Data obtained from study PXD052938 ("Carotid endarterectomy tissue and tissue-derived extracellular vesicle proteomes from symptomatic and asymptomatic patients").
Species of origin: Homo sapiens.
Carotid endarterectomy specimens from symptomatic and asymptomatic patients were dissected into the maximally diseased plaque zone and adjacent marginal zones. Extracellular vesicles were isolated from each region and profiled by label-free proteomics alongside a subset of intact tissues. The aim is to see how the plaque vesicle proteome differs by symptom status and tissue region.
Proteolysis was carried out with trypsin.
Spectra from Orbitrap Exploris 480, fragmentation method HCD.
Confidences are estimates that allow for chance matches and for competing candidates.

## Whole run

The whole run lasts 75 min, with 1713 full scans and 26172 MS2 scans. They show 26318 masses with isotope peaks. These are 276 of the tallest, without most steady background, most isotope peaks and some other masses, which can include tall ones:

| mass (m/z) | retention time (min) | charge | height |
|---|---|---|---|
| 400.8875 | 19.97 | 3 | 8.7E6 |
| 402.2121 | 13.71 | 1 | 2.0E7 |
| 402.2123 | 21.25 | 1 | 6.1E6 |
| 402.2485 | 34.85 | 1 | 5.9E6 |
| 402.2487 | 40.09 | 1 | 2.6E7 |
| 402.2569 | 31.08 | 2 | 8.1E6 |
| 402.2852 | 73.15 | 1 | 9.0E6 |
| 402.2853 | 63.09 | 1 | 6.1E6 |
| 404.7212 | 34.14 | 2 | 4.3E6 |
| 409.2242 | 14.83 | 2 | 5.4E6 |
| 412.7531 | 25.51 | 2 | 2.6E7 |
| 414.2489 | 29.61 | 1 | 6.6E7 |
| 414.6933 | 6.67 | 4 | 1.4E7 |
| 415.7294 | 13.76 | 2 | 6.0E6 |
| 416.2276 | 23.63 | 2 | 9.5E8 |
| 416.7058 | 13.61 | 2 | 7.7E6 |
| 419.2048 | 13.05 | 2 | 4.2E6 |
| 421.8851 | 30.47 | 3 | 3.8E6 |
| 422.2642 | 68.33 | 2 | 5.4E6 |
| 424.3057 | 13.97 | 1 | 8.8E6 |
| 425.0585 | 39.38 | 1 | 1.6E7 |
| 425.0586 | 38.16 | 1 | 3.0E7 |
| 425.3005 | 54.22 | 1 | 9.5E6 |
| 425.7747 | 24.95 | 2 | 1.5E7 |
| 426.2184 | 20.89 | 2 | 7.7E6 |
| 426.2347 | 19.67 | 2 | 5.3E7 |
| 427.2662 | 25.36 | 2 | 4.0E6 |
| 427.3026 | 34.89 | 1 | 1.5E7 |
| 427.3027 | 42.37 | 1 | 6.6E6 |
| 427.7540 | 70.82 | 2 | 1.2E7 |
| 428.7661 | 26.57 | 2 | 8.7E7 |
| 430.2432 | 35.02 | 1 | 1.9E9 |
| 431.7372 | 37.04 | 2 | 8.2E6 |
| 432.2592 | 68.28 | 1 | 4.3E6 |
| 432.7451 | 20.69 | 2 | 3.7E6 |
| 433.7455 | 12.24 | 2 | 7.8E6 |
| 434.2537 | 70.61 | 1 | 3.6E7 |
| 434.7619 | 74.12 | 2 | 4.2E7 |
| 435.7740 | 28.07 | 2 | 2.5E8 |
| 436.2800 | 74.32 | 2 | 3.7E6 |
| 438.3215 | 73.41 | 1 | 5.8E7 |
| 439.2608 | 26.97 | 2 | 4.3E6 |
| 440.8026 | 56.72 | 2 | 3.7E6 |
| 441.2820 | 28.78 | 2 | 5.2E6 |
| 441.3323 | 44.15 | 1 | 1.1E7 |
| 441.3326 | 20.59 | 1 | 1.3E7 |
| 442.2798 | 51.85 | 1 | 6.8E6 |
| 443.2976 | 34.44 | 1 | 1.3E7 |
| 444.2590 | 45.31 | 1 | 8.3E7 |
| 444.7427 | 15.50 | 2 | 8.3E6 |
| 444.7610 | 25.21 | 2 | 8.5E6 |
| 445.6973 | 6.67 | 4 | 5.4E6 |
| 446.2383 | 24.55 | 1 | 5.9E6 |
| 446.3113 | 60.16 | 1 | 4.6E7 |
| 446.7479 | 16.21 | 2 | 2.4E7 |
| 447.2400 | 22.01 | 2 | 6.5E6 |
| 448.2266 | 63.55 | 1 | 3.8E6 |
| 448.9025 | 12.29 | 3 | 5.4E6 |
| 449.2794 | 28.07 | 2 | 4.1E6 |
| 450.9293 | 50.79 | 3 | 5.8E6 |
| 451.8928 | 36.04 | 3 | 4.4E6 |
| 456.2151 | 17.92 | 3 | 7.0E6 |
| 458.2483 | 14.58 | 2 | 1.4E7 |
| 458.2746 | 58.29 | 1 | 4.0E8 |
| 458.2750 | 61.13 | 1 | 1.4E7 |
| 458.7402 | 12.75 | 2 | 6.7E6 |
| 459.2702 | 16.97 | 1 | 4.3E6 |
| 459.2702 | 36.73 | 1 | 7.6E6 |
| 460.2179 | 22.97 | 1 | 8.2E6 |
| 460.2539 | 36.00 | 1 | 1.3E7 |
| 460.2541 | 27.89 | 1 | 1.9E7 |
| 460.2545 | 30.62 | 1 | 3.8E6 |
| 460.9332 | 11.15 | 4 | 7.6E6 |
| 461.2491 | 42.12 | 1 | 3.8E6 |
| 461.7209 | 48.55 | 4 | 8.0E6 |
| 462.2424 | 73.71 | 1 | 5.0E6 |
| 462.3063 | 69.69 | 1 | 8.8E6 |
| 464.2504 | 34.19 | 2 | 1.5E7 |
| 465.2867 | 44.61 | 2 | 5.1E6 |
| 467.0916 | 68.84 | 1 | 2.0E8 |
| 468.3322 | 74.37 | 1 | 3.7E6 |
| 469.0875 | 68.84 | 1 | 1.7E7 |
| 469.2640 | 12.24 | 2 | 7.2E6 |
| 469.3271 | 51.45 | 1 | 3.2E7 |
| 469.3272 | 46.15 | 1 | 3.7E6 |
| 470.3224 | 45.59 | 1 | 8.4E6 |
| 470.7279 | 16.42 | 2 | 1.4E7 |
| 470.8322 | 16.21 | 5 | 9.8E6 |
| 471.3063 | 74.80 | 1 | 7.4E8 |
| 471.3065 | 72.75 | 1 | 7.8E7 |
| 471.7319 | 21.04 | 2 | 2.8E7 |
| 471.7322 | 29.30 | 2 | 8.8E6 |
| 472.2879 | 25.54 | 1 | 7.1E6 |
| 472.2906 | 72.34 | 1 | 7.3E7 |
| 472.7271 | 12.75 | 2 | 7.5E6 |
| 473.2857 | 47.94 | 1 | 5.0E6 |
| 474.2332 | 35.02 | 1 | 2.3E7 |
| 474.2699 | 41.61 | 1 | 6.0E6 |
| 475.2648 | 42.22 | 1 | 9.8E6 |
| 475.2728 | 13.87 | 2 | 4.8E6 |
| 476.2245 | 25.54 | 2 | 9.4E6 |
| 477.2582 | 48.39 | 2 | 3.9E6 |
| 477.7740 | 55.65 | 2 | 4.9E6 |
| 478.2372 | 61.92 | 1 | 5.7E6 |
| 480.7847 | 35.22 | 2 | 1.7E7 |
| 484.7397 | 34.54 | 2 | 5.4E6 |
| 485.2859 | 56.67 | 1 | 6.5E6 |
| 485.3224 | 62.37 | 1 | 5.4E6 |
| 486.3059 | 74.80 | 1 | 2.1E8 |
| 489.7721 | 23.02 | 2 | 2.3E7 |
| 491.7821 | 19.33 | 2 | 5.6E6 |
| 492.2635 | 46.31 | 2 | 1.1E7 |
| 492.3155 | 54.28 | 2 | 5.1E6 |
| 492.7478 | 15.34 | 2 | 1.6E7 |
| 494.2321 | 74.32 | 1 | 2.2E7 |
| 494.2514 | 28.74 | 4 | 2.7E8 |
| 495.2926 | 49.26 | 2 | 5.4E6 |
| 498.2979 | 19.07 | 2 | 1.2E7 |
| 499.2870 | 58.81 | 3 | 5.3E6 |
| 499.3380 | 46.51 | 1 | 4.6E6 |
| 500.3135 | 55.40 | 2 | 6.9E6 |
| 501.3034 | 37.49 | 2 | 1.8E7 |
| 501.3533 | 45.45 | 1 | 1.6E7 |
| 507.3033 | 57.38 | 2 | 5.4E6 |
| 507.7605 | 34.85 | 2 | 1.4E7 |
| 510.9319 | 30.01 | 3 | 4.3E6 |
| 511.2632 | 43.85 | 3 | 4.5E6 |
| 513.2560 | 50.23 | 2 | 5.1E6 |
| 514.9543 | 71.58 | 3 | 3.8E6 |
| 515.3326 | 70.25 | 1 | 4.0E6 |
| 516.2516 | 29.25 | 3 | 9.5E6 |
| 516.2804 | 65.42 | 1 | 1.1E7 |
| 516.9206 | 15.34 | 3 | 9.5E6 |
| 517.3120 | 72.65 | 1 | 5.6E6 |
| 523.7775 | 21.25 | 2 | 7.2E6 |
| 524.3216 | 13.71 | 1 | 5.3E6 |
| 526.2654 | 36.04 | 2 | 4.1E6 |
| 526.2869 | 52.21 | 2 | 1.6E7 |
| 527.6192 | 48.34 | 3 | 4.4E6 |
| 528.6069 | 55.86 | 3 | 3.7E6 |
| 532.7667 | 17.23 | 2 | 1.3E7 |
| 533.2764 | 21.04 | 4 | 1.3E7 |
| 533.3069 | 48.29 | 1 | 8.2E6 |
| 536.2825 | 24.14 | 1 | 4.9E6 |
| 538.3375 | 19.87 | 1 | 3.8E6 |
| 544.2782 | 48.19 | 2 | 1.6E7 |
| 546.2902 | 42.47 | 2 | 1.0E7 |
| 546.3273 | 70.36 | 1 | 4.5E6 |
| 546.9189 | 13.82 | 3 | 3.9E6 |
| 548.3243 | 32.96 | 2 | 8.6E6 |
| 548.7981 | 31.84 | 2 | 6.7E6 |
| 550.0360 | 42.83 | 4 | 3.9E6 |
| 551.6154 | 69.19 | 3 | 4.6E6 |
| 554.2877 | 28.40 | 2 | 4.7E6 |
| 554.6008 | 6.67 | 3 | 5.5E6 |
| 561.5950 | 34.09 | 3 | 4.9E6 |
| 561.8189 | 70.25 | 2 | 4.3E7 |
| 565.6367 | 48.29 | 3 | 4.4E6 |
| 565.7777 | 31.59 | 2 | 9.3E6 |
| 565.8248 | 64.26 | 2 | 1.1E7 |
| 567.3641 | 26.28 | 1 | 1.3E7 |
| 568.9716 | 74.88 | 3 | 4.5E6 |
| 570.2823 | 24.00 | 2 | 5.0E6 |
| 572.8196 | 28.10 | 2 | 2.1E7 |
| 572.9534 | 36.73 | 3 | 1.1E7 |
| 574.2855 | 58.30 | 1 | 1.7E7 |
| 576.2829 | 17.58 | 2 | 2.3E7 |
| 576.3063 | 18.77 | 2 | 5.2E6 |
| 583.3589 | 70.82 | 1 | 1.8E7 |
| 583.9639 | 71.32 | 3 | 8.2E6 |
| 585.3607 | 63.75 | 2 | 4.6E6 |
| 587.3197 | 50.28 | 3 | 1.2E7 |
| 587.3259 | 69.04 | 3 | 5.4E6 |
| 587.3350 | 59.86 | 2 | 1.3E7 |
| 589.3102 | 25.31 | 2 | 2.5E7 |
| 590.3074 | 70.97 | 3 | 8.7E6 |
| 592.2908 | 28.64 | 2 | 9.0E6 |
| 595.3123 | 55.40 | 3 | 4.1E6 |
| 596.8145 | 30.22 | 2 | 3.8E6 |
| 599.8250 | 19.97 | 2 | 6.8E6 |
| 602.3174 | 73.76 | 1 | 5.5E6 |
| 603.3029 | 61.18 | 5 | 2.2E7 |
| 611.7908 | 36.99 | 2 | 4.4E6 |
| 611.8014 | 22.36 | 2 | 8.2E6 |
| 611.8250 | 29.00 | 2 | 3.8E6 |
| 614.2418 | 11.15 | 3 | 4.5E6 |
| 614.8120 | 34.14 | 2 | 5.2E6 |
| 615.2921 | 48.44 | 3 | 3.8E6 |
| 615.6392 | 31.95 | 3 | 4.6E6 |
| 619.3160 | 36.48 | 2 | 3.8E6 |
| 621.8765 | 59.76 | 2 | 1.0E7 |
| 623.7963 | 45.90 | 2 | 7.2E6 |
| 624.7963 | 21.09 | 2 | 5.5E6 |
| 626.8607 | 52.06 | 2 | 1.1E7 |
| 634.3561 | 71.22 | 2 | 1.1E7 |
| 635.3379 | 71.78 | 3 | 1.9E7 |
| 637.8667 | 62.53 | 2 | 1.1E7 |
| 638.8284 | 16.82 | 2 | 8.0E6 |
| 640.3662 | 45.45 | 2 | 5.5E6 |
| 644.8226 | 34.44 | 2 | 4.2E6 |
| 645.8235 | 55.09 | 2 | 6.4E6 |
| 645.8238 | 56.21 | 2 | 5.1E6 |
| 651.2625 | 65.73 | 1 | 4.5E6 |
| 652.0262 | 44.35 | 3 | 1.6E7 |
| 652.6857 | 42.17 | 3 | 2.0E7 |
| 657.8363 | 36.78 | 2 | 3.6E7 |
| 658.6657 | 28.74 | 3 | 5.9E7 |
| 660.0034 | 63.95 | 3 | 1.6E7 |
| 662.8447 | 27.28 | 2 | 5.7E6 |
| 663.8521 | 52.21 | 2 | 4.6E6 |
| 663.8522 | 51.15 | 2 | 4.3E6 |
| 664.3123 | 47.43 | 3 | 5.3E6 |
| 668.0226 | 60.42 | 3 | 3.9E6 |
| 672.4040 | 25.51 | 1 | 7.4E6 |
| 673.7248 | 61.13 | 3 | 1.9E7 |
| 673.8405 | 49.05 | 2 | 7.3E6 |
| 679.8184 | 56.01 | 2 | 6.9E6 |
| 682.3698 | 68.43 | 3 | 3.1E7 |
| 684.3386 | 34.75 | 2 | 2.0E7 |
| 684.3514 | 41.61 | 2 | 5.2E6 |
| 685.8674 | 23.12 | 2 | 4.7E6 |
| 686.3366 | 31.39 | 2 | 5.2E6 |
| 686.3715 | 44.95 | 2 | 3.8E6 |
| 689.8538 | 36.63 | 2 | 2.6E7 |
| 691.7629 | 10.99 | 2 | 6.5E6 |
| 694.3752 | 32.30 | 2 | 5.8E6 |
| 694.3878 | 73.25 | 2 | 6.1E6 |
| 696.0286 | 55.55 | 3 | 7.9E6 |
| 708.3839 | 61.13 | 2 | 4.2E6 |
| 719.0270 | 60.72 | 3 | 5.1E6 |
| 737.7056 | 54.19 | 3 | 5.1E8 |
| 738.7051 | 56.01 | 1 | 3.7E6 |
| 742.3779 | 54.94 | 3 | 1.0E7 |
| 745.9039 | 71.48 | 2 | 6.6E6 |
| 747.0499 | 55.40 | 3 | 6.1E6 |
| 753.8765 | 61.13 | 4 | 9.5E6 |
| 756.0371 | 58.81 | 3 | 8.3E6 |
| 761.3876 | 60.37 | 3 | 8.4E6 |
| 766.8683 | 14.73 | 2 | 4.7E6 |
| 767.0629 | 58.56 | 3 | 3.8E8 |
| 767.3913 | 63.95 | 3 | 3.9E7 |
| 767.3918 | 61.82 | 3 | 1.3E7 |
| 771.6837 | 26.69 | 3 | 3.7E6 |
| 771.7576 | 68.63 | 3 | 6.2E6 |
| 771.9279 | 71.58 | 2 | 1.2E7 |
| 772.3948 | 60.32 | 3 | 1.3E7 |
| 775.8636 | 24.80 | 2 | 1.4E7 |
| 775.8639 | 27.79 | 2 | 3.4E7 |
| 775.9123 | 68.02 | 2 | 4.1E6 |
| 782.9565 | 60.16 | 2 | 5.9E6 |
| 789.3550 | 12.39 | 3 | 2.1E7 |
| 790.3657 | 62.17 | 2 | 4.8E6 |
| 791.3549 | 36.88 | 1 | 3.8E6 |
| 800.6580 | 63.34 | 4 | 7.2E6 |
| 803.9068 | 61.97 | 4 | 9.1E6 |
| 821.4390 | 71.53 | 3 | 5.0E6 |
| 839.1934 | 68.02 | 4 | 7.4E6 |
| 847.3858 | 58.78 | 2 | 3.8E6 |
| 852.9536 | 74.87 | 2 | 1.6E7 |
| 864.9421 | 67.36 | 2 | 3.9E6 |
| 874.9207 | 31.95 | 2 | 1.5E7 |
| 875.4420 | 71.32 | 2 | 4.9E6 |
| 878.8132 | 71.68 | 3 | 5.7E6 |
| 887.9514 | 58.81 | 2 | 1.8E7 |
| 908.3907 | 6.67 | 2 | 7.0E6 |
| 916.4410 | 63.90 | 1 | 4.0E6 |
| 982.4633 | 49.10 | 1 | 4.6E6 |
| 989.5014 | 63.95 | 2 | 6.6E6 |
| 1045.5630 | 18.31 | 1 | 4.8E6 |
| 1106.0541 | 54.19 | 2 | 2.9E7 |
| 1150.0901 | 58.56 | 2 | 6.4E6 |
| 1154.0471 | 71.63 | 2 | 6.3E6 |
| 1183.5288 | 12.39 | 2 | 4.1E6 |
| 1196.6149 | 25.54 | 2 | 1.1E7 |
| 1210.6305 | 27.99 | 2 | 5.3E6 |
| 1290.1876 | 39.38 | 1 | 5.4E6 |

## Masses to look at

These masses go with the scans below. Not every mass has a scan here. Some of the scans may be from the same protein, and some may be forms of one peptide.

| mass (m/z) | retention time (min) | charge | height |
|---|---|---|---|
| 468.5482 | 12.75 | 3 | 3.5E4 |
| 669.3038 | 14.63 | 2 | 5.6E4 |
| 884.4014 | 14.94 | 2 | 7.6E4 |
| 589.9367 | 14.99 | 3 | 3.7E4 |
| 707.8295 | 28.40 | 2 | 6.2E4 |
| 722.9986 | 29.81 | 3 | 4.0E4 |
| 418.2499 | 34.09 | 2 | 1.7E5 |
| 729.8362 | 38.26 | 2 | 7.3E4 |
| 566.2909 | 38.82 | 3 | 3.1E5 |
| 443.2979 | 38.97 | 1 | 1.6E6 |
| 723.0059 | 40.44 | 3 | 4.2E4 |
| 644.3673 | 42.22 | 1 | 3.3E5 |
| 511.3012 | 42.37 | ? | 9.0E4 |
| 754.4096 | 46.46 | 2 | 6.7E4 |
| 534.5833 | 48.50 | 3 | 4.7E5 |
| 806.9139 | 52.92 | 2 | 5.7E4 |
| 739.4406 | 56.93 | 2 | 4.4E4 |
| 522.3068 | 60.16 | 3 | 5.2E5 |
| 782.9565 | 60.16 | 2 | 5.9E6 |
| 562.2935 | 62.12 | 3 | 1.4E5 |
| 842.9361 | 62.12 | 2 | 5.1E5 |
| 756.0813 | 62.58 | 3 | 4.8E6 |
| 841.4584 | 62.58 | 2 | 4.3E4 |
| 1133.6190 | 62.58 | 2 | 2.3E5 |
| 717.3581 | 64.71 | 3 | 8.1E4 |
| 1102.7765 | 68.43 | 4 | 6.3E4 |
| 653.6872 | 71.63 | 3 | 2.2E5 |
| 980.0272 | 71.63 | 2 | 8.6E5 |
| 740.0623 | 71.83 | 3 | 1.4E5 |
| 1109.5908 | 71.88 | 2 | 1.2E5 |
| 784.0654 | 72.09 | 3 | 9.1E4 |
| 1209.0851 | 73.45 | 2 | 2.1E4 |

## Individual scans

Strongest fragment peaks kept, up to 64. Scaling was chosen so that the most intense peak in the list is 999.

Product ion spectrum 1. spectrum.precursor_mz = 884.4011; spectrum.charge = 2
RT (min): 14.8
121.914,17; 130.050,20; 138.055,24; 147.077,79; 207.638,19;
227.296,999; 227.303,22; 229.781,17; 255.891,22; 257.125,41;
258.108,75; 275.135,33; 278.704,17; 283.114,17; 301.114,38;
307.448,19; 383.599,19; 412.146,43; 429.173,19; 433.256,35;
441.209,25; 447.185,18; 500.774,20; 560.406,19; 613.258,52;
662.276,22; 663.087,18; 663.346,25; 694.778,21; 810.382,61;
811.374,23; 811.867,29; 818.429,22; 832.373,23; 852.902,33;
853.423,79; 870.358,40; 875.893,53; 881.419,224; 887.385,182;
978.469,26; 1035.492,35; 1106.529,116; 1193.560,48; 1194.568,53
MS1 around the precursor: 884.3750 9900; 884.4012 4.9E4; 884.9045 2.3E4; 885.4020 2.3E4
Matched peaks: 881.419: b7; 887.385: y9; 1106.529: b10; 147.077: y1; 853.423: a7; 258.108: y2-NH3; 810.382: b6; 1194.568: b11 13C; 875.893: precursor-NH3^2; 1193.560: b11; 257.125: y2-H2O; 870.358: y9-NH3; 301.114: int(QGD); 1035.492: b9; 433.256: b3; 275.135: y2; 978.469: b8; 663.346: b5; 441.209: int(PGASQ); 811.374: b15^2; 662.276: y6; 130.050: y1-NH3; 429.173: y4-H2O; 447.185: y4
Peptide call: IYRTEM[+15.9949]APGASQGDQQ
Confidence in the match: 99%
Protein: CKLF-like MARVEL transmembrane domain-containing protein 5 (CMTM5, Q96DZ9)

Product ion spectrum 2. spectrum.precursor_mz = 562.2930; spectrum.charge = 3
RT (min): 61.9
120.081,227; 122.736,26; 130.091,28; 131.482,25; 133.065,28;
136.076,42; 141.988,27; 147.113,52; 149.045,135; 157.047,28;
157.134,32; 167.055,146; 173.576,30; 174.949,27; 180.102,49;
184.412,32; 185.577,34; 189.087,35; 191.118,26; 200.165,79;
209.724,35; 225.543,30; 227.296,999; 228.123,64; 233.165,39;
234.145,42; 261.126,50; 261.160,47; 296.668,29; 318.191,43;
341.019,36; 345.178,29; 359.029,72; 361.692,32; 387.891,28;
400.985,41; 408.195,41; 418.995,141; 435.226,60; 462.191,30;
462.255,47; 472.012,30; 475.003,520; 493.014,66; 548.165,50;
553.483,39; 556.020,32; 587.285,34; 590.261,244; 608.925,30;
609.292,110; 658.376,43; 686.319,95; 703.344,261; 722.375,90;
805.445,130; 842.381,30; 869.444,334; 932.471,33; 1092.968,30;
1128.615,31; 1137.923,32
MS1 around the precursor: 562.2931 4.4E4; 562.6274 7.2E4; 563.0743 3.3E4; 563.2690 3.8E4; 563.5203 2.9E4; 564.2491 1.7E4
Matched peaks: 869.444: y7; 703.344: b6; 590.261: b5; 120.081: imm. F; 805.445: y7-CH4SO; 609.292: y5; 686.319: b6-NH3; 722.375: y6; 435.226: y7^2; 147.113: y1; 261.126: b2; 462.255: y4; 658.376: y6-CH4SO; 234.145: y2; 408.195: int(FIM[+15.9949]); 361.692: y6^2; 345.178: y3-H2O
Peptide call: LM[+15.9949]NTNLIFIM[+15.9949]VESK
Confidence in the match: 99%
Protein: Voltage-dependent calcium channel subunit alpha-2/delta-1 (CACNA2D1, P54289)

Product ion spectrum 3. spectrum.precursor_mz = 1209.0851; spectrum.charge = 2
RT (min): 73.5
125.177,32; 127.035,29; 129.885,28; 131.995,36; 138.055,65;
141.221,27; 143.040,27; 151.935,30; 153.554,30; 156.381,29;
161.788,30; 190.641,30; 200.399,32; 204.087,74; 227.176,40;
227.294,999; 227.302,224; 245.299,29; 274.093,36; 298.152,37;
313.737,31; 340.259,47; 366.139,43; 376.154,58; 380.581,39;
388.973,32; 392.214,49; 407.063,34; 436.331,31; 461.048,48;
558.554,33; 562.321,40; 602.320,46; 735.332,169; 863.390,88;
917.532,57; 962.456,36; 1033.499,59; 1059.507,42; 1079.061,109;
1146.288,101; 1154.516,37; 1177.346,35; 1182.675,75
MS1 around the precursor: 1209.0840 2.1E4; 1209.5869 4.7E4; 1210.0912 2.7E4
Matched peaks: 735.332: y7; 863.390: y9; 1033.499: y11; 1059.507: b10; 962.456: y10
Peptide call: VLGDLNQDGFPDIAVGAPFDGDGK
Confidence in the match: 60%
Competing matches: something unlisted - 40%
Protein: Integrin alpha-7 (ITGA7, Q13683), if the peptide is right

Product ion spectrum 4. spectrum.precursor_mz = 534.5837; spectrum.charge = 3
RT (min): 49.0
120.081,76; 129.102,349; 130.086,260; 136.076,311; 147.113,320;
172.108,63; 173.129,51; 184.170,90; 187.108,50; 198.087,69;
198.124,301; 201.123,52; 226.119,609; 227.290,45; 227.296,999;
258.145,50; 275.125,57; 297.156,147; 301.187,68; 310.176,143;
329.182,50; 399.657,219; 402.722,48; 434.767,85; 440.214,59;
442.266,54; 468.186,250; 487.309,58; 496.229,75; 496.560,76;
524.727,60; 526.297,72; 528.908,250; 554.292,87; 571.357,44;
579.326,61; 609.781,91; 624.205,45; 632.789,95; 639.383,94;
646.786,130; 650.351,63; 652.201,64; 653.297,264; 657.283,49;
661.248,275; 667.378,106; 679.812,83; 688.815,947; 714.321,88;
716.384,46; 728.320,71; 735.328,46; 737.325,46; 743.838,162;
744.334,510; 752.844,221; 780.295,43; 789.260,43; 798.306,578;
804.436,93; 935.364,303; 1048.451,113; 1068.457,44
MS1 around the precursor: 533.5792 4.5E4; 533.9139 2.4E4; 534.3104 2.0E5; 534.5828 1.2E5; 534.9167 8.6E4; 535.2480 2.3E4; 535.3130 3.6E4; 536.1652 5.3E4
Matched peaks: none made
Peptide call: no reliable match

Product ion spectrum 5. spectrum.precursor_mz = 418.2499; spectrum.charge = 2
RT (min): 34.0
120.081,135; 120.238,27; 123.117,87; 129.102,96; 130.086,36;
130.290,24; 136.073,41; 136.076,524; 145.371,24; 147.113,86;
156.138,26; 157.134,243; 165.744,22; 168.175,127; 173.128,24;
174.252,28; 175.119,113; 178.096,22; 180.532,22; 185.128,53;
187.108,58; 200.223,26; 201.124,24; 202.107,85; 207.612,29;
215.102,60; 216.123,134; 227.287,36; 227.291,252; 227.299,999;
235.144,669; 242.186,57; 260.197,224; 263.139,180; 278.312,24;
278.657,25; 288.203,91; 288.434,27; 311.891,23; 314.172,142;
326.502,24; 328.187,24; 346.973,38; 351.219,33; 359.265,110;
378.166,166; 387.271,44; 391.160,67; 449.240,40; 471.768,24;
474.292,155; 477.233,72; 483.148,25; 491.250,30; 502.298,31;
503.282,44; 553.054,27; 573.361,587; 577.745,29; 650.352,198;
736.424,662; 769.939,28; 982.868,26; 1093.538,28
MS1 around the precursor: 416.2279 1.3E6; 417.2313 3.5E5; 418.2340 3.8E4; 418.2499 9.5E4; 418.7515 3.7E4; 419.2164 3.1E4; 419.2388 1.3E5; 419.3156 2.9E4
Matched peaks: 235.144: a2; 736.424: y6; 573.361: y5; 136.076: imm. Y; 260.197: y2; 263.139: b2; 378.166: int(YVD); 474.292: y4; 314.172: int(VDV); 359.265: y3; 129.102: y1-H2O; 147.113: y1; 477.233: b4; 215.102: int(VD); 187.108: int(VD-CO); 242.186: y2-H2O; 449.240: a4; 130.086: y1-NH3; 328.187: int(DVL)
Peptide call: VYVDVLK
Confidence in the match: 99%
Protein: Apolipoprotein A-I (APOA1, P02647)

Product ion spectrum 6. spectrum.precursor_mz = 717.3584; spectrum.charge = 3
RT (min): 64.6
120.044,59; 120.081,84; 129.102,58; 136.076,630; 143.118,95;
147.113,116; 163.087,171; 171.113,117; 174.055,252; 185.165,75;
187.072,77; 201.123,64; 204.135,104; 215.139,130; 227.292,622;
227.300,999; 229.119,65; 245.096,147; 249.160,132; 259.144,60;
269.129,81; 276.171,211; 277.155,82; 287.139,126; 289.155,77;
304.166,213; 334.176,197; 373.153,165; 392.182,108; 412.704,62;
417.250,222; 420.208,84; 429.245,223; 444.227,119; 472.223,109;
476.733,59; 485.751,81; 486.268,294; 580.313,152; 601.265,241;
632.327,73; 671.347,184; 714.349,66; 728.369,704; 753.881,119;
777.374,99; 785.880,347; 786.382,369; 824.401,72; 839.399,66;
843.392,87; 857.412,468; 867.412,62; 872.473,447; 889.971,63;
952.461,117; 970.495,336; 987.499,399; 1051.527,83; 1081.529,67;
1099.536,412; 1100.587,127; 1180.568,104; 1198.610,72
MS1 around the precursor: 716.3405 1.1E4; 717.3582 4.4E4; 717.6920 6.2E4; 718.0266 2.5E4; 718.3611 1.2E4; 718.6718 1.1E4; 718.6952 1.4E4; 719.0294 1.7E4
Matched peaks: 728.369: y8; 136.076: imm. Y; 857.412: y9; 1099.536: y11; 786.382: y15^2 13C; 785.880: y15^2; 970.495: y10; 486.268: y5; 601.265: int(PM[+15.9949]QVE); 429.245: y4; 417.250: b3; 304.166: b2; 276.171: a2; 671.347: y7; 163.087: a1; 373.153: int(PM[+15.9949]Q); 580.313: b4; 245.096: int(PM[+15.9949]); 249.160: int(LY-CO); 753.881: y15-CH4SO^2; 952.461: b7; 147.113: y1; 472.223: int(PM[+15.9949]QV); 1180.568: b9; 777.374: y15-NH3^2; 420.208: y9-H2O^2; 1051.527: b8; 277.155: int(LY); 485.751: y10^2; 187.072: int(EG); 824.401: b6; 1198.610: y12; 1081.529: y11-H2O; 714.349: int(PM[+15.9949]QVEL); 839.399: y9-H2O; 229.119: int(VE); 201.123: int(VE-CO); 867.412: y16^2; 129.102: y1-H2O
Peptide call: W[+3.9949]LLYPM[+15.9949]QVELEGGQGPGQK
Confidence in the match: 70%
Competing matches: W[+3.9949]LLYP[+15.9949]MQVELEGGQGPGQK - 15%
Too few site-determining ions to place the modification firmly.
Protein: Integrin alpha-7 (ITGA7, Q13683)

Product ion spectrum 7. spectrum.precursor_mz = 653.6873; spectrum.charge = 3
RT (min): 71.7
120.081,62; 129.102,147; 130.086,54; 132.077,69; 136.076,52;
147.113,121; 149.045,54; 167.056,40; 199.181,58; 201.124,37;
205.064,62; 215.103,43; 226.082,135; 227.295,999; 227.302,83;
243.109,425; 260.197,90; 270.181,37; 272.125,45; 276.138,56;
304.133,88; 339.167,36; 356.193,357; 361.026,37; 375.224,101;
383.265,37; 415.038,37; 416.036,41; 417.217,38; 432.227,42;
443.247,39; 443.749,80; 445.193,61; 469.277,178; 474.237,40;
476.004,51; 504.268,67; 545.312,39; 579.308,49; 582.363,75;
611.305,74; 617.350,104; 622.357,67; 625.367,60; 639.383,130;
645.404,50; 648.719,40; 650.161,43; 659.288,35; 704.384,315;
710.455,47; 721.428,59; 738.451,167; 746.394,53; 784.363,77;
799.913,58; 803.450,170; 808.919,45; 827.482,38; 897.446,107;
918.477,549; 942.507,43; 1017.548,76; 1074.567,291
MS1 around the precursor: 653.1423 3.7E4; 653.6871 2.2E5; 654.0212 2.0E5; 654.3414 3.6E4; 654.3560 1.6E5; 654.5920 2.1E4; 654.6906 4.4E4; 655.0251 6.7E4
Matched peaks: 918.477: y8; 243.109: b2; 356.193: b3; 704.384: y6; 1074.567: y10; 469.277: b4; 803.450: y7; 738.451: b7; 129.102: y1-H2O; 226.082: b2-NH3; 639.383: b6; 147.113: y1; 617.350: y5; 375.224: y3; 260.197: y2; 304.133: int(GVM[+15.9949]); 1017.548: y9; 582.363: b5; 611.305: y11^2; 622.357: b6-NH3; 504.268: y4; 205.064: int(M[+15.9949]G); 445.193: int(SLED); 721.428: b7-NH3; 130.086: y1-NH3; 579.308: y11-CH4SO^2; 710.455: a7; 272.125: int(GVD); 215.103: int(VD); 942.507: b9; 417.217: int(LGVM[+15.9949]); 201.124: int(SL); 270.181: int(LGV); 383.265: int(ILGV); 339.167: b3-NH3
Peptide call: NQLILGVM[+15.9949]GVDVSLEDIK
Confidence in the match: 99%
Protein: Voltage-dependent calcium channel subunit alpha-2/delta-1 (CACNA2D1, P54289)

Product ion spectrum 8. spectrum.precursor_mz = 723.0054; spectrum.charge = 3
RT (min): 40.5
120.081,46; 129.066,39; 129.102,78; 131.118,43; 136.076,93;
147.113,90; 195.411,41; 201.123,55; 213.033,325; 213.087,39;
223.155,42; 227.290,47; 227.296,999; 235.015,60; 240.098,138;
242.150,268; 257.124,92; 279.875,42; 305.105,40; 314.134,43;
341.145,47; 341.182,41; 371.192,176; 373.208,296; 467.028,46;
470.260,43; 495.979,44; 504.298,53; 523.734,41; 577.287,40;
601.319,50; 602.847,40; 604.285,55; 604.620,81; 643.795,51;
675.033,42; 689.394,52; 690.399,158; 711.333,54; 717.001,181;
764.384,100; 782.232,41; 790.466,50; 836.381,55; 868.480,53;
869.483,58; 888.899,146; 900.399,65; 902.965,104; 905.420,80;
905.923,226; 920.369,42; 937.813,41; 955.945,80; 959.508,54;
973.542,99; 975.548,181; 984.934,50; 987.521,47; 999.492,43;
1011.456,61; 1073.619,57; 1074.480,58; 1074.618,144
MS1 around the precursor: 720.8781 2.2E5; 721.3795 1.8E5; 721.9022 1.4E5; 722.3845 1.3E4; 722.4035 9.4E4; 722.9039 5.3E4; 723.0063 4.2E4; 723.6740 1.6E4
Matched peaks: 373.208: y3; 717.001: precursor-H2O^3; 888.899: b15-H2O^2; 240.098: b2-NH3; 764.384: y6; 136.076: imm. Y; 257.124: b2; 147.113: y1; 955.945: y16^2; 905.420: y15^2; 129.102: y1-H2O; 1011.456: y17-NH3^2; 1074.480: y8; 601.319: y5; 341.145: b3-NH3; 120.081: imm. F; 314.134: int(TPD); 341.182: int(PDK)
Peptide call: QQTPDKPSPNM[+31.9898]FYIDPEK
Confidence in the match: 40%
Competing matches: something unlisted - 60%
Protein: Cadherin-13 (CDH13, P55290), if the peptide is right

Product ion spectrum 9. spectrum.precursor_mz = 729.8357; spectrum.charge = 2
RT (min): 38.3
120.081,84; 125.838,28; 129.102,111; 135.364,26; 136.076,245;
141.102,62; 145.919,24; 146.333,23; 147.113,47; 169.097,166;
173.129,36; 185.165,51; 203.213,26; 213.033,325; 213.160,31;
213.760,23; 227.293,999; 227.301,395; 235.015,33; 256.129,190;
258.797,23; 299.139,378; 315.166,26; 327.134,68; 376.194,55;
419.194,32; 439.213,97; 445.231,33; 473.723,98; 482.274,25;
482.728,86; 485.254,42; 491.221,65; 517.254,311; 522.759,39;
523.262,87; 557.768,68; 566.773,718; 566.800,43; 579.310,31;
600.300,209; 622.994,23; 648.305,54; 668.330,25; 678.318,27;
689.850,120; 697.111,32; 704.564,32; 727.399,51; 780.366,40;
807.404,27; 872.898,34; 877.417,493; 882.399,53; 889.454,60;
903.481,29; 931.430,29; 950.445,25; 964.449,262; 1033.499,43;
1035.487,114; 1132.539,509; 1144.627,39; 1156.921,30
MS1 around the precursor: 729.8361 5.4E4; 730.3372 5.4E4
Matched peaks: 566.773: y10^2; 1132.539: y10; 877.417: y7; 299.139: a2; 964.449: y8; 136.076: imm. Y; 256.129: int(PAS); 169.097: int(PA); 1035.487: y9; 473.723: y8-H2O^2; 439.213: y7^2; 482.728: y8^2; 557.768: y10-H2O^2; 327.134: b2; 491.221: y4; 141.102: int(PA-CO); 376.194: y3; 648.305: y11^2; 780.366: y6; 419.194: int(YPAS); 950.445: b8-H2O
Peptide call: YYPASPW[+3.9949]VDNSR
Confidence in the match: 90%
Protein: Voltage-dependent calcium channel subunit alpha-2/delta-1 (CACNA2D1, P54289)

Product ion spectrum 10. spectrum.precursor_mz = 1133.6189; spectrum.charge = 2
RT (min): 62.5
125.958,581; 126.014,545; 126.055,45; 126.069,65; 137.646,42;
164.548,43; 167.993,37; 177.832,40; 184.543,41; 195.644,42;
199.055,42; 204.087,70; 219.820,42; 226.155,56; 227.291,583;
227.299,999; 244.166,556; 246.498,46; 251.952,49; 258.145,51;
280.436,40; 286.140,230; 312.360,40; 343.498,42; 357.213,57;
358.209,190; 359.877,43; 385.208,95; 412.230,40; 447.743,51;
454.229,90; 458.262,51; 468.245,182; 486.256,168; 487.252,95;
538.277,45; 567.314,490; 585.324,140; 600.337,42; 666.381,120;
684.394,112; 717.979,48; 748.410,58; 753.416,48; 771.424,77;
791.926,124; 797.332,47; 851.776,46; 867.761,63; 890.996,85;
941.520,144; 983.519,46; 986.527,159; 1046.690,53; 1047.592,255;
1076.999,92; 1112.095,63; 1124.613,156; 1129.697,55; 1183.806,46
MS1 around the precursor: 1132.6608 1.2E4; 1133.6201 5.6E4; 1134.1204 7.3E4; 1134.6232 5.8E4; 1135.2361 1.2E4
Matched peaks: 244.166: y2; 567.314: b6-H2O; 1047.592: y19^2; 286.140: b3; 358.209: y3; 468.245: b5-H2O; 486.256: b5; 986.527: y8; 1124.613: precursor-H2O^2; 941.520: y17^2; 585.324: b6; 791.926: y14^2; 666.381: b7-H2O; 684.394: b7; 487.252: y4; 385.208: b4; 454.229: int(LENP); 890.996: y16^2; 771.424: b8; 748.410: y13^2; 357.213: a4; 226.155: y2-H2O; 458.262: a5; 258.145: a3; 753.416: b8-H2O; 600.337: y5
Peptide call: GDIVTVVSPALLDRETLENPK
Confidence in the match: 99%
Protein: Cadherin-13 (CDH13, P55290)

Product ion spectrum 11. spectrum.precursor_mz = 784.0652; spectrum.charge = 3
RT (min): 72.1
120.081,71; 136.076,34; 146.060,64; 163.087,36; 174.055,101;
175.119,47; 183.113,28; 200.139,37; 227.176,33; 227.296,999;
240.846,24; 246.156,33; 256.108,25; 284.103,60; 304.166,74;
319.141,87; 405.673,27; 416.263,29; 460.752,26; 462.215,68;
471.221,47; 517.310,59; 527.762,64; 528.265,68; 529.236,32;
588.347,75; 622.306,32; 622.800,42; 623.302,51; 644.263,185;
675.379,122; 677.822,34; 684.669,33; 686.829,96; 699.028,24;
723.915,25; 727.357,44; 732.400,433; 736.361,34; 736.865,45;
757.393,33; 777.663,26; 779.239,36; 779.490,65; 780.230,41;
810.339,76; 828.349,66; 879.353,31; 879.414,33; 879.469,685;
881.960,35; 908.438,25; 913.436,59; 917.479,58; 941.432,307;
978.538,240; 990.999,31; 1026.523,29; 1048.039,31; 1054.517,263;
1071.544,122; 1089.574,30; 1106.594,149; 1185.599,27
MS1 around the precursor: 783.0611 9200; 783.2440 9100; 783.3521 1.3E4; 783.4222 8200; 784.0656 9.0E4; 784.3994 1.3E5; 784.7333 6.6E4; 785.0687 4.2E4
Matched peaks: 879.469: y9; 732.400: y8; 941.432: b8; 1054.517: b9; 978.538: y10; 644.263: b5; 1106.594: y11; 675.379: y7; 686.829: b11^2; 319.141: int(W[+3.9949]Q); 810.339: b7-H2O; 588.347: y6; 304.166: int(LW[+3.9949]); 120.081: imm. F; 462.215: b8-H2O^2; 528.265: b9^2 13C; 828.349: b7; 527.762: b9^2; 913.436: a8; 517.310: y5; 623.302: b10^2 13C; 471.221: b8^2; 175.119: y1; 736.865: b12^2 13C; 727.357: b12-H2O^2; 622.800: b10^2; 677.822: b11-H2O^2; 736.361: b12^2; 246.156: y2; 227.176: int(LL); 529.236: b4; 1089.574: y11-NH3; 416.263: y4; 1026.523: a9; 405.673: b7-H2O^2; 908.438: b16-H2O^2
Peptide call: NREEDPSLLW[+3.9949]QVFGSATGLAR
Confidence in the match: 90%
Protein: Voltage-dependent calcium channel subunit alpha-2/delta-1 (CACNA2D1, P54289)

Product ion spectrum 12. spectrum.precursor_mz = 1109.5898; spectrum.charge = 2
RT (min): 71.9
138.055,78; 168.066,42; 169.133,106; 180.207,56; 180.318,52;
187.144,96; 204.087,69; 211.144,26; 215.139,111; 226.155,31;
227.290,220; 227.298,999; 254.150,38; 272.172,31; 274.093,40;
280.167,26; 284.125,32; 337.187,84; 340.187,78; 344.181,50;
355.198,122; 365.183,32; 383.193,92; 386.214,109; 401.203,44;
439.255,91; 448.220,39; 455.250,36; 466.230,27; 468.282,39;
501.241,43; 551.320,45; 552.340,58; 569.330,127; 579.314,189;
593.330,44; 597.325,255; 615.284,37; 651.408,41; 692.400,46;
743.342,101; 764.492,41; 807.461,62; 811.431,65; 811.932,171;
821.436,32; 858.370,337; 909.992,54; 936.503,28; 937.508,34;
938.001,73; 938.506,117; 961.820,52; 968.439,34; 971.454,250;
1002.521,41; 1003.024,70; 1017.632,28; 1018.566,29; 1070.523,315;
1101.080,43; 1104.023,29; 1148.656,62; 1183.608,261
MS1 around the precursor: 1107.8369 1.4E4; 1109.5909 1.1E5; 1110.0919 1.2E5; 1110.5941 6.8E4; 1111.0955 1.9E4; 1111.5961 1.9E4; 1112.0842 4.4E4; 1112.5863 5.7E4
Matched peaks: 858.370: y7; 1070.523: y9; 1183.608: y10; 597.325: b6; 971.454: y8; 579.314: b6-H2O; 569.330: a6; 938.506: y17^2 13C; 215.139: b2; 386.214: y3; 743.342: y6; 187.144: a2; 383.193: b4-H2O; 439.255: int(VPLE); 340.187: int(PLE); 938.001: y17^2; 1003.024: y18^2 13C; 811.431: y14^2; 807.461: b8; 1148.656: b11; 552.340: int(PLEVI); 344.181: b3; 401.203: b4; 501.241: y4; 1101.080: precursor-NH3^2; 1002.521: y18^2; 651.408: int(PLEVIV); 254.150: int(GPV); 615.284: y5; 284.125: int(EGP); 272.172: y2; 936.503: b9; 211.144: int(PL)
Peptide call: TLEGPVPLEVIVIDQNDNRP
Confidence in the match: 99%
Protein: Cadherin-13 (CDH13, P55290)

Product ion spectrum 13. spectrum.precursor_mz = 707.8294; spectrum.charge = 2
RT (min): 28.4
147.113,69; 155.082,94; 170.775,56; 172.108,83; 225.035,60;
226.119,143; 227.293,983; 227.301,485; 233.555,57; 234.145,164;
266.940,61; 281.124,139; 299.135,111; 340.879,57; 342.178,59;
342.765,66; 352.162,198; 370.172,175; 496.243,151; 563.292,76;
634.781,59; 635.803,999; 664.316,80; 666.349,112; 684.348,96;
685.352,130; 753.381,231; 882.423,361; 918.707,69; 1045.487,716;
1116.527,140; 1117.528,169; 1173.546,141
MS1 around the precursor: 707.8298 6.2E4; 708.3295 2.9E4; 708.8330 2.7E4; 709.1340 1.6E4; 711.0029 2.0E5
Matched peaks: 635.803: y12^2; 1045.487: y9; 882.423: y8; 753.381: y7; 352.162: b5-H2O; 370.172: b5; 1117.528: y10 13C; 234.145: y2; 496.243: y4; 226.119: int(PGA); 1173.546: y11; 1116.527: y10; 281.124: b4-H2O; 666.349: y6; 299.135: b4; 155.082: int(GP); 664.316: y13^2; 147.113: y1; 342.178: a5
Peptide call: SGPGAYESGIM[+31.9898]VSK
Confidence in the match: 85%
Competing matches: something unlisted - 15%
Protein: Voltage-dependent calcium channel subunit alpha-2/delta-1 (CACNA2D1, P54289)

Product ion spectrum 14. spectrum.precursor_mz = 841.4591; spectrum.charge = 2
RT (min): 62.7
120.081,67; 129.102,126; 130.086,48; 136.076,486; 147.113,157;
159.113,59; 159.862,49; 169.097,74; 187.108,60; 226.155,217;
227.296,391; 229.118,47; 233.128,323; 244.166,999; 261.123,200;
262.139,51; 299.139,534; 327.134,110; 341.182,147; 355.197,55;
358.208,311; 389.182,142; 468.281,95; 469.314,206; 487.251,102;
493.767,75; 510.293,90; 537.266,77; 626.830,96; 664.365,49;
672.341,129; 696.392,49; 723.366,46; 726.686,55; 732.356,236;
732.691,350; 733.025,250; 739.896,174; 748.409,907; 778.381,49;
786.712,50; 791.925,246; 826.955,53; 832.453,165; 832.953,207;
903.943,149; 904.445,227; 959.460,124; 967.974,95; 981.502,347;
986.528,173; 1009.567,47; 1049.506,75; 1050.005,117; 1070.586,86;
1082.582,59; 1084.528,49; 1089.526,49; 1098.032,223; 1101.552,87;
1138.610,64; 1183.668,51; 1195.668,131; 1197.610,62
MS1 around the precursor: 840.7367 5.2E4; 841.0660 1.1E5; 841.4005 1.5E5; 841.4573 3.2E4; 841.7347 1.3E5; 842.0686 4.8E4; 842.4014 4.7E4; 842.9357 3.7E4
Against scan 10, the neutral mass is about 584.32 Da lighter. The two peak together, so the shorter may have broken off the longer in the ion source. Shared peaks include that scan's y2, y3, y4, y8, y13^2 and y14^2. Moved by the same mass: scan 10's b8 to 187.108 (b2 here).
Matched peaks: 244.166: y2; 748.409: y13^2; 358.208: y3; 791.925: y14^2; 226.155: y2-H2O; 832.953: precursor-NH3^2; 739.896: y13-NH3^2; 986.528: y8; 832.453: precursor-H2O^2; 147.113: y1; 341.182: y3-NH3; 1195.668: b11; 129.102: y1-H2O; 487.251: y4; 468.281: b5; 510.293: int(PALLD); 1101.552: y9; 493.767: y8^2; 169.097: b2-H2O; 1197.610: y10-NH3; 187.108: b2; 1082.582: b10; 159.113: a2; 355.197: b4; 1084.528: y9-NH3; 696.392: b7; 664.365: y11^2; 130.086: y1-NH3; 229.118: int(LD)
Peptide call: VSPALLDRETLENPK
Confidence in the match: 99%
Protein: Cadherin-13 (CDH13, P55290)

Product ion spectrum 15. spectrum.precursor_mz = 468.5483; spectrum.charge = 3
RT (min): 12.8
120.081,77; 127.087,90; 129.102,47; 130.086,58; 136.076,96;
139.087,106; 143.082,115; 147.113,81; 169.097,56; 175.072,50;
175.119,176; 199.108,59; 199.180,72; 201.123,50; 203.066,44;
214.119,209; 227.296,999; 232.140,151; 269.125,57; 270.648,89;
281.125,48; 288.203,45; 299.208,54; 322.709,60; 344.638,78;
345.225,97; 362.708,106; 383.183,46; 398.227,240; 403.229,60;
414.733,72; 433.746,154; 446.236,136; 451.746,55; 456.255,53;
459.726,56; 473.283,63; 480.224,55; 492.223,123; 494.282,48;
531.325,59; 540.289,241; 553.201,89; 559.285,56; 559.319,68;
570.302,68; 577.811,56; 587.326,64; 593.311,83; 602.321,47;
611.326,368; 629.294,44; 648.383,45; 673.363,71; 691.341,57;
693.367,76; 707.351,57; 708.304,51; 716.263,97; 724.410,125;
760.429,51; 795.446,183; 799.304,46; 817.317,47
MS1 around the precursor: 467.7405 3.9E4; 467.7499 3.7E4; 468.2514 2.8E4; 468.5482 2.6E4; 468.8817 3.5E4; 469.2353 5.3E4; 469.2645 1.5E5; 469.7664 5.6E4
Matched peaks: 175.119: y1; 232.140: y2; 716.263: b6; 345.225: y3; 136.076: imm. Y; 553.201: b5; 570.302: y5-NH3; 587.326: y5; 473.283: y4; 456.255: y4-NH3; 817.317: b7; 799.304: b7-H2O
Peptide call: ANHDDYTNQIGR
Confidence in the match: 99%
Protein: Voltage-dependent calcium channel subunit alpha-2/delta-1 (CACNA2D1, P54289)

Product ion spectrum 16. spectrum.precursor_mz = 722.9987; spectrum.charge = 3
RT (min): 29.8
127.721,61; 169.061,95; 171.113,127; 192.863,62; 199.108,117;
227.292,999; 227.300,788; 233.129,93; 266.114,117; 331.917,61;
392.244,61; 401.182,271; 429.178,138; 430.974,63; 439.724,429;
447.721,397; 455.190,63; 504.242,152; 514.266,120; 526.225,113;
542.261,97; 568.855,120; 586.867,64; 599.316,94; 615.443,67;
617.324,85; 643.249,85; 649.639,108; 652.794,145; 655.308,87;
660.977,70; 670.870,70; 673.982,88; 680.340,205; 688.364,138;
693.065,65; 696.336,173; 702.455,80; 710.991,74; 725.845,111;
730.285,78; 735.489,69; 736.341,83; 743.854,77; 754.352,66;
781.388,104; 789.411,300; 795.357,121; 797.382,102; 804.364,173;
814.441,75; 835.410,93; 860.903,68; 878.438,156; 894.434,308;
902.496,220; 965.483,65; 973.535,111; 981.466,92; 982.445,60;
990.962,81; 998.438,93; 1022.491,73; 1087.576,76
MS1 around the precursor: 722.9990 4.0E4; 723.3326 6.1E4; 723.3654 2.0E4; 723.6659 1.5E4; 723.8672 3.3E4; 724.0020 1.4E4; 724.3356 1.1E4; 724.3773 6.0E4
Matched peaks: 439.724: y8^2; 680.340: y6; 804.364: y15^2; 878.438: y8; 429.178: b4-H2O; 795.357: y15-H2O^2; 266.114: b3-H2O; 781.388: y7; 542.261: b5-H2O; 169.061: b2-H2O; 835.410: b8-H2O; 998.438: b9-H2O; 736.341: b7-H2O; 990.962: y18^2; 814.441: y8-CH4SO; 1022.491: y10; 660.977: y18^3; 860.903: y16^2; 754.352: b7; 982.445: y18-NH3^2
Peptide call: EGPYIGHVM[+31.9898]EGSPTGTTVM[+15.9949]R
Confidence in the match: 40%
Competing matches: something unlisted - 60%
Protein: Cadherin-13 (CDH13, P55290), if the peptide is right

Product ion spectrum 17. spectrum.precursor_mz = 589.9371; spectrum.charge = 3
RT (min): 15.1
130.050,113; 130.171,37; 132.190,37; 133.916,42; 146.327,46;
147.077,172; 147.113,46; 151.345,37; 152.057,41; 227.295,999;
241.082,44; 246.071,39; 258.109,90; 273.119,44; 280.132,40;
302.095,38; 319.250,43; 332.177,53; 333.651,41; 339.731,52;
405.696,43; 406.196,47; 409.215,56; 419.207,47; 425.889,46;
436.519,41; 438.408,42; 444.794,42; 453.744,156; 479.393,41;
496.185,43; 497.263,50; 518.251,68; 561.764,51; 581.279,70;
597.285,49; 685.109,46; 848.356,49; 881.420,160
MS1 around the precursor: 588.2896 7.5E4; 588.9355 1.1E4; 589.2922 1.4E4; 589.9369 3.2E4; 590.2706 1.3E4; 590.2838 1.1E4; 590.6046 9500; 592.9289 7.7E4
Matched peaks: 147.077: y1; 881.420: b7; 130.050: y1-NH3; 258.109: y2-NH3; 518.251: b9^2; 332.177: b5^2; 597.285: b11^2; 273.119: int(SQG); 405.696: b6^2
Peptide call: IYRTEM[+15.9949]APGASQGDQQ
Confidence in the match: 90%
Protein: CKLF-like MARVEL transmembrane domain-containing protein 5 (CMTM5, Q96DZ9)

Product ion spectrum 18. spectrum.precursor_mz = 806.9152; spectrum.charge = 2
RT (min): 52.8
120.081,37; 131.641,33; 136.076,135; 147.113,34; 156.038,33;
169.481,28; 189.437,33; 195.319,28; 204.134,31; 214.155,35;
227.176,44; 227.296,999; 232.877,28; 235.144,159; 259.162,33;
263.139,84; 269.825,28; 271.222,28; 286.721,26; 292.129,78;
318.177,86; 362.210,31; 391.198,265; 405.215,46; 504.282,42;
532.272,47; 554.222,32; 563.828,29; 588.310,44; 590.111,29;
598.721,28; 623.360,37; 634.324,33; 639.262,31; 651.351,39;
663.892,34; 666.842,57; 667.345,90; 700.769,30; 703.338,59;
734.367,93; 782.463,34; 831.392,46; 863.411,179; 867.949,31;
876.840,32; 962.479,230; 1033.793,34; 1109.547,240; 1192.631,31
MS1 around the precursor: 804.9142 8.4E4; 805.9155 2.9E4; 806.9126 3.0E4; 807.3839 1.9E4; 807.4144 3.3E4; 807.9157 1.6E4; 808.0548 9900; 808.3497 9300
Matched peaks: 391.198: b3; 1109.547: y10; 962.479: y9; 863.411: y8; 235.144: a2; 136.076: imm. Y; 734.367: y7; 667.345: y12-H2O^2 13C; 318.177: y3; 263.139: b2; 292.129: int(YQ); 666.842: y12-H2O^2; 532.272: y5; 405.215: int(YQL); 504.282: b4; 651.351: b5; 120.081: imm. F; 147.113: y1; 634.324: b5-NH3; 204.134: y2
Peptide call: VYQLFVETTDVNGK
Confidence in the match: 99%
Protein: Cadherin-13 (CDH13, P55290)

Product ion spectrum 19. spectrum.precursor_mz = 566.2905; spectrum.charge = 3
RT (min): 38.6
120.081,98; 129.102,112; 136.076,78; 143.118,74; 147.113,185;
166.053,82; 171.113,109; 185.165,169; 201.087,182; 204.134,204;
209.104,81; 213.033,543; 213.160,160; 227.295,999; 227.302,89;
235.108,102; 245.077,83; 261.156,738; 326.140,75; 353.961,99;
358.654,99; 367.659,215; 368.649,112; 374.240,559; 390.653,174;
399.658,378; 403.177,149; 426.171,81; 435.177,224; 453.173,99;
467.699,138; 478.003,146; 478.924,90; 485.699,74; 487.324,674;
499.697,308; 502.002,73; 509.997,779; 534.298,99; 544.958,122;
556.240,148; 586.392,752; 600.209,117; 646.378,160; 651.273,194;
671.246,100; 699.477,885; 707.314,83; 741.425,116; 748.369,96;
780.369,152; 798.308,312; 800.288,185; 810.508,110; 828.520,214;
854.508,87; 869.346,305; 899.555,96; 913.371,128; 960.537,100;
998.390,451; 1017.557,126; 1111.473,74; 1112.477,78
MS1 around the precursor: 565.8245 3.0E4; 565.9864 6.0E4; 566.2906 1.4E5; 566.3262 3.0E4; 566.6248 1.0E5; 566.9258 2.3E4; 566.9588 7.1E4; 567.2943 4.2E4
Matched peaks: none made
Peptide call: no peptide assigned

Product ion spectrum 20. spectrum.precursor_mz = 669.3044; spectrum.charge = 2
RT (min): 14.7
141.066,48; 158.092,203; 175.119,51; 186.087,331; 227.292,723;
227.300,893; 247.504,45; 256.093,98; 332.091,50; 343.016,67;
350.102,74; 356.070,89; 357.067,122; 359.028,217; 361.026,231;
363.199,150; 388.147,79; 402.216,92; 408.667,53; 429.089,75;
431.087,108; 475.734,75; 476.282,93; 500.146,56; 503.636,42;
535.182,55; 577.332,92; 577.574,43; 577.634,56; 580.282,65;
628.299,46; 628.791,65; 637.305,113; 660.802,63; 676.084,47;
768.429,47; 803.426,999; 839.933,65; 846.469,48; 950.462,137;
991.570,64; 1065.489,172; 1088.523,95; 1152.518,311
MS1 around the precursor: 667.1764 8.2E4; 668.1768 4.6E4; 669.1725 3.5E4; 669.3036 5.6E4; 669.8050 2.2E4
Matched peaks: 803.426: y7; 186.087: b2; 1152.518: y10; 158.092: a2; 1065.489: y9; 363.199: y3; 950.462: y8; 637.305: precursor-CH4SO^2; 256.093: b3-NH3; 1088.523: y10-CH4SO; 476.282: y4; 402.216: y7^2; 577.332: y5; 388.147: b4; 475.734: y8^2; 350.102: int(SDM[+15.9949]); 535.182: b5; 175.119: y1; 332.091: int(SDM[+15.9949]-H2O)
Peptide call: NASDM[+15.9949]PETITSR
Confidence in the match: 99%
Protein: Signal peptide peptidase (HM13, Q8TCT9)

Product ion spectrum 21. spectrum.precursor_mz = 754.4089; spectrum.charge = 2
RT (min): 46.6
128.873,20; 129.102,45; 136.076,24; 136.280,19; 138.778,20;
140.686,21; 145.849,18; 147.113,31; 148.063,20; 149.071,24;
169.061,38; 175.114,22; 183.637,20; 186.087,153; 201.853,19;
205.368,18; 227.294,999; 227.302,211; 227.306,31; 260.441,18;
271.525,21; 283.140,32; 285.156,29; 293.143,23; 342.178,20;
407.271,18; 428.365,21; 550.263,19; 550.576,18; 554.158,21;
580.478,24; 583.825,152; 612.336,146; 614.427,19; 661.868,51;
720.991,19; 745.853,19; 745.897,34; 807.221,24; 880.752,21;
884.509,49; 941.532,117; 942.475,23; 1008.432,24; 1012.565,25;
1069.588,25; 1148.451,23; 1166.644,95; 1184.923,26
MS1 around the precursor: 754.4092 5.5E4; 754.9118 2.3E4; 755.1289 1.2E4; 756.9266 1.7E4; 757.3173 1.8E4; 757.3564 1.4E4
Matched peaks: 186.087: b2; 583.825: y12^2; 612.336: y13^2; 941.532: y9; 1166.644: y12; 661.868: y14^2; 884.509: y8; 129.102: y1-H2O; 169.061: b2-NH3; 745.897: precursor-NH3^2; 283.140: int(GPGA); 147.113: y1; 285.156: b3; 1012.565: y10; 1069.588: y11; 342.178: b4; 550.263: b7-NH3
Peptide call: GQVGPGAGPLELEGVK
Confidence in the match: 99%
Protein: Vasorin (VASN, Q6EMK4)

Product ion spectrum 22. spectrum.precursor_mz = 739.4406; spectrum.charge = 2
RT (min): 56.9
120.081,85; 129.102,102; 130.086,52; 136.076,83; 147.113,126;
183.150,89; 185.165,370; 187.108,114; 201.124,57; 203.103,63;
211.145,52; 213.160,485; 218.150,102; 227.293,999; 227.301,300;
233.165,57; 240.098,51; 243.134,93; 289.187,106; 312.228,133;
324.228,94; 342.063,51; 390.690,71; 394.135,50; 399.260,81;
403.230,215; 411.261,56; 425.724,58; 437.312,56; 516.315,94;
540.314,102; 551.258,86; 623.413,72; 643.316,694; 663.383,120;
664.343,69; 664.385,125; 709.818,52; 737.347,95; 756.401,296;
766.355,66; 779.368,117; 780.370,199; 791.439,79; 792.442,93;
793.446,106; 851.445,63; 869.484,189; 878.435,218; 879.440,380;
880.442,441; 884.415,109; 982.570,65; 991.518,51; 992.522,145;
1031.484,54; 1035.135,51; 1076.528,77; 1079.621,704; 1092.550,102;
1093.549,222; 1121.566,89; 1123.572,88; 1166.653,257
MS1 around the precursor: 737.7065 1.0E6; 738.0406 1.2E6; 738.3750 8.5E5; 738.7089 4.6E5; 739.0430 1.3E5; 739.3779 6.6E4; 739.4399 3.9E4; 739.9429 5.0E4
Matched peaks: 1079.621: y9; 643.316: y5; 213.160: b2; 185.165: a2; 756.401: y6; 1166.653: y10; 869.484: y7; 312.228: b3; 540.314: y9^2; 324.228: int(PIL); 399.260: b4; 982.570: y8; 437.312: int(PILI); 411.261: int(SPIL)
Peptide call: IVVSPILIPENQR
Confidence in the match: 99%
Protein: Cadherin-13 (CDH13, P55290)

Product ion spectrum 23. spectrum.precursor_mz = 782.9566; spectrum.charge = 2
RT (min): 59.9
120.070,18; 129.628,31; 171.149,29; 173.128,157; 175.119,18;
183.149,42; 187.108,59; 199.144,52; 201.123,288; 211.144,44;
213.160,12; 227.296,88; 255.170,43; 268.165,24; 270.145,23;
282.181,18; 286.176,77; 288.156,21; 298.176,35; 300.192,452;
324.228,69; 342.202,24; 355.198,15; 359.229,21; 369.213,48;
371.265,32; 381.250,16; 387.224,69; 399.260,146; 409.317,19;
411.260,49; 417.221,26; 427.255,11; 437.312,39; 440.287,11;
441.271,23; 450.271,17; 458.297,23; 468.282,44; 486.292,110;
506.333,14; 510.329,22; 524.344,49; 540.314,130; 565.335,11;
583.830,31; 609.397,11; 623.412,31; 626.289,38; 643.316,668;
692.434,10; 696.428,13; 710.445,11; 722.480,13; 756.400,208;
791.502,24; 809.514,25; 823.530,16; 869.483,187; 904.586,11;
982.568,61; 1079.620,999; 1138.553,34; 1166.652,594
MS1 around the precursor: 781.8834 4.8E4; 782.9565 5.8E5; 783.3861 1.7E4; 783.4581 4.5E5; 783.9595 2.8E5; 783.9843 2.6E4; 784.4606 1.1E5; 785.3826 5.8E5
Compared with scan 22, this peptide measures about 87.03 Da heavier. The peaks in common include scan 22's y5, y6, y7, y8, y9, y9^2 and y10. Shifted by that mass: that scan's b2 to 300.192 (b3 here), b3 to 399.260 (b4 here), b4 to 486.292 (b5 here).
Matched peaks: 1079.620: y9; 643.316: y5; 1166.652: y10; 300.192: b3; 201.123: b2; 756.400: y6; 869.483: y7; 173.128: a2; 399.260: b4; 540.314: y9^2; 486.292: b5; 286.176: int(VVS); 324.228: int(PIL); 982.568: y8; 187.108: int(VS); 199.144: int(VV); 411.260: int(SPIL); 468.282: b5-H2O; 211.144: int(PI); 183.149: int(PI-CO); 437.312: int(PILI); 626.289: y5-NH3; 298.176: int(SPI); 371.265: a4; 583.830: y10^2; 171.149: int(VV-CO); 417.221: y3; 809.514: b8; 268.165: int(VVS-H2O); 791.502: b8-H2O; 458.297: a5; 175.119: y1; 282.181: b3-H2O; 381.250: b4-H2O; 696.428: b7; 213.160: int(IV); 904.586: b9-H2O; 565.335: b6-H2O
Peptide call: SIVVSPILIPENQR
Confidence in the match: 99%
Protein: Cadherin-13 (CDH13, P55290)

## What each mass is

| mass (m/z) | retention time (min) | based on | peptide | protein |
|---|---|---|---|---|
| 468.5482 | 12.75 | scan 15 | ANHDDYTNQIGR | CACNA2D1 |
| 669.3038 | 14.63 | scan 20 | NASDM[+15.9949]PETITSR | HM13 |
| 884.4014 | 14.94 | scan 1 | IYRTEM[+15.9949]APGASQGDQQ | CMTM5 |
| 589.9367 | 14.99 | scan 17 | IYRTEM[+15.9949]APGASQGDQQ | CMTM5 |
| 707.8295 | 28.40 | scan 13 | SGPGAYESGIM[+31.9898]VSK | CACNA2D1 |
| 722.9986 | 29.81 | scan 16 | EGPYIGHVM[+31.9898]EGSPTGTTVM[+15.9949]R (only a guess) | CDH13, if the peptide is right |
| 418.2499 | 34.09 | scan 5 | VYVDVLK | APOA1 |
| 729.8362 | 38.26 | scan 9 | YYPASPW[+3.9949]VDNSR | CACNA2D1 |
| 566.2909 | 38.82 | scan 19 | unknown | - |
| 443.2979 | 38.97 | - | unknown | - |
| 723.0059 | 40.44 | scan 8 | QQTPDKPSPNM[+31.9898]FYIDPEK (only a guess) | CDH13, if the peptide is right |
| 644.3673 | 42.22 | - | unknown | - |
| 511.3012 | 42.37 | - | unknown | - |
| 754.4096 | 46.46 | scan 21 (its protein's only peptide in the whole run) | GQVGPGAGPLELEGVK | VASN (rests on one peptide) |
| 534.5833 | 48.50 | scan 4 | unknown | - |
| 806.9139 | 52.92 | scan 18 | VYQLFVETTDVNGK | CDH13 |
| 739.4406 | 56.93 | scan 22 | IVVSPILIPENQR | CDH13 |
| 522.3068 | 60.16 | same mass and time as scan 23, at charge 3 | SIVVSPILIPENQR | CDH13 |
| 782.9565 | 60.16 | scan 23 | SIVVSPILIPENQR | CDH13 |
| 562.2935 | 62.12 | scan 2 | LM[+15.9949]NTNLIFIM[+15.9949]VESK | CACNA2D1 |
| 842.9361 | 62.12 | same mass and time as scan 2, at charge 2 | LM[+15.9949]NTNLIFIM[+15.9949]VESK | CACNA2D1 |
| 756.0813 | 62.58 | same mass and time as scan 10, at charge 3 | GDIVTVVSPALLDRETLENPK | CDH13 |
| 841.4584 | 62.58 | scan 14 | VSPALLDRETLENPK | CDH13 |
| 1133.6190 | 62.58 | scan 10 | GDIVTVVSPALLDRETLENPK | CDH13 |
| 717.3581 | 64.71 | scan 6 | W[+3.9949]LLYPM[+15.9949]QVELEGGQGPGQK (site uncertain) | ITGA7 |
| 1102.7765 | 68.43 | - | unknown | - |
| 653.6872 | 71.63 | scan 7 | NQLILGVM[+15.9949]GVDVSLEDIK | CACNA2D1 |
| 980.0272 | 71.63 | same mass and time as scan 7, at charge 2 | NQLILGVM[+15.9949]GVDVSLEDIK | CACNA2D1 |
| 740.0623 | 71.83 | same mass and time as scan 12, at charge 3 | TLEGPVPLEVIVIDQNDNRP | CDH13 |
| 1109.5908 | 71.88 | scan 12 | TLEGPVPLEVIVIDQNDNRP | CDH13 |
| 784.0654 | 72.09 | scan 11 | NREEDPSLLW[+3.9949]QVFGSATGLAR | CACNA2D1 |
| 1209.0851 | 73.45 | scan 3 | VLGDLNQDGFPDIAVGAPFDGDGK (uncertain) | ITGA7, if the peptide is right |

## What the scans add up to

- Scans 2, 7, 9, 11, 13 and 15: 6 peptides of Voltage-dependent calcium channel subunit alpha-2/delta-1 (CACNA2D1, P54289). These scans cover residues 196-228, 481-498, 783-796, 862-873 and 1008-1021 of its 1103 residues.
- Scans 10, 12, 14, 18, 22 and 23: 6 peptides of Cadherin-13 (CDH13, P55290). These scans cover residues 139-152, 210-243 and 306-326 of its 713 residues. Scans 8 and 16 may belong here too.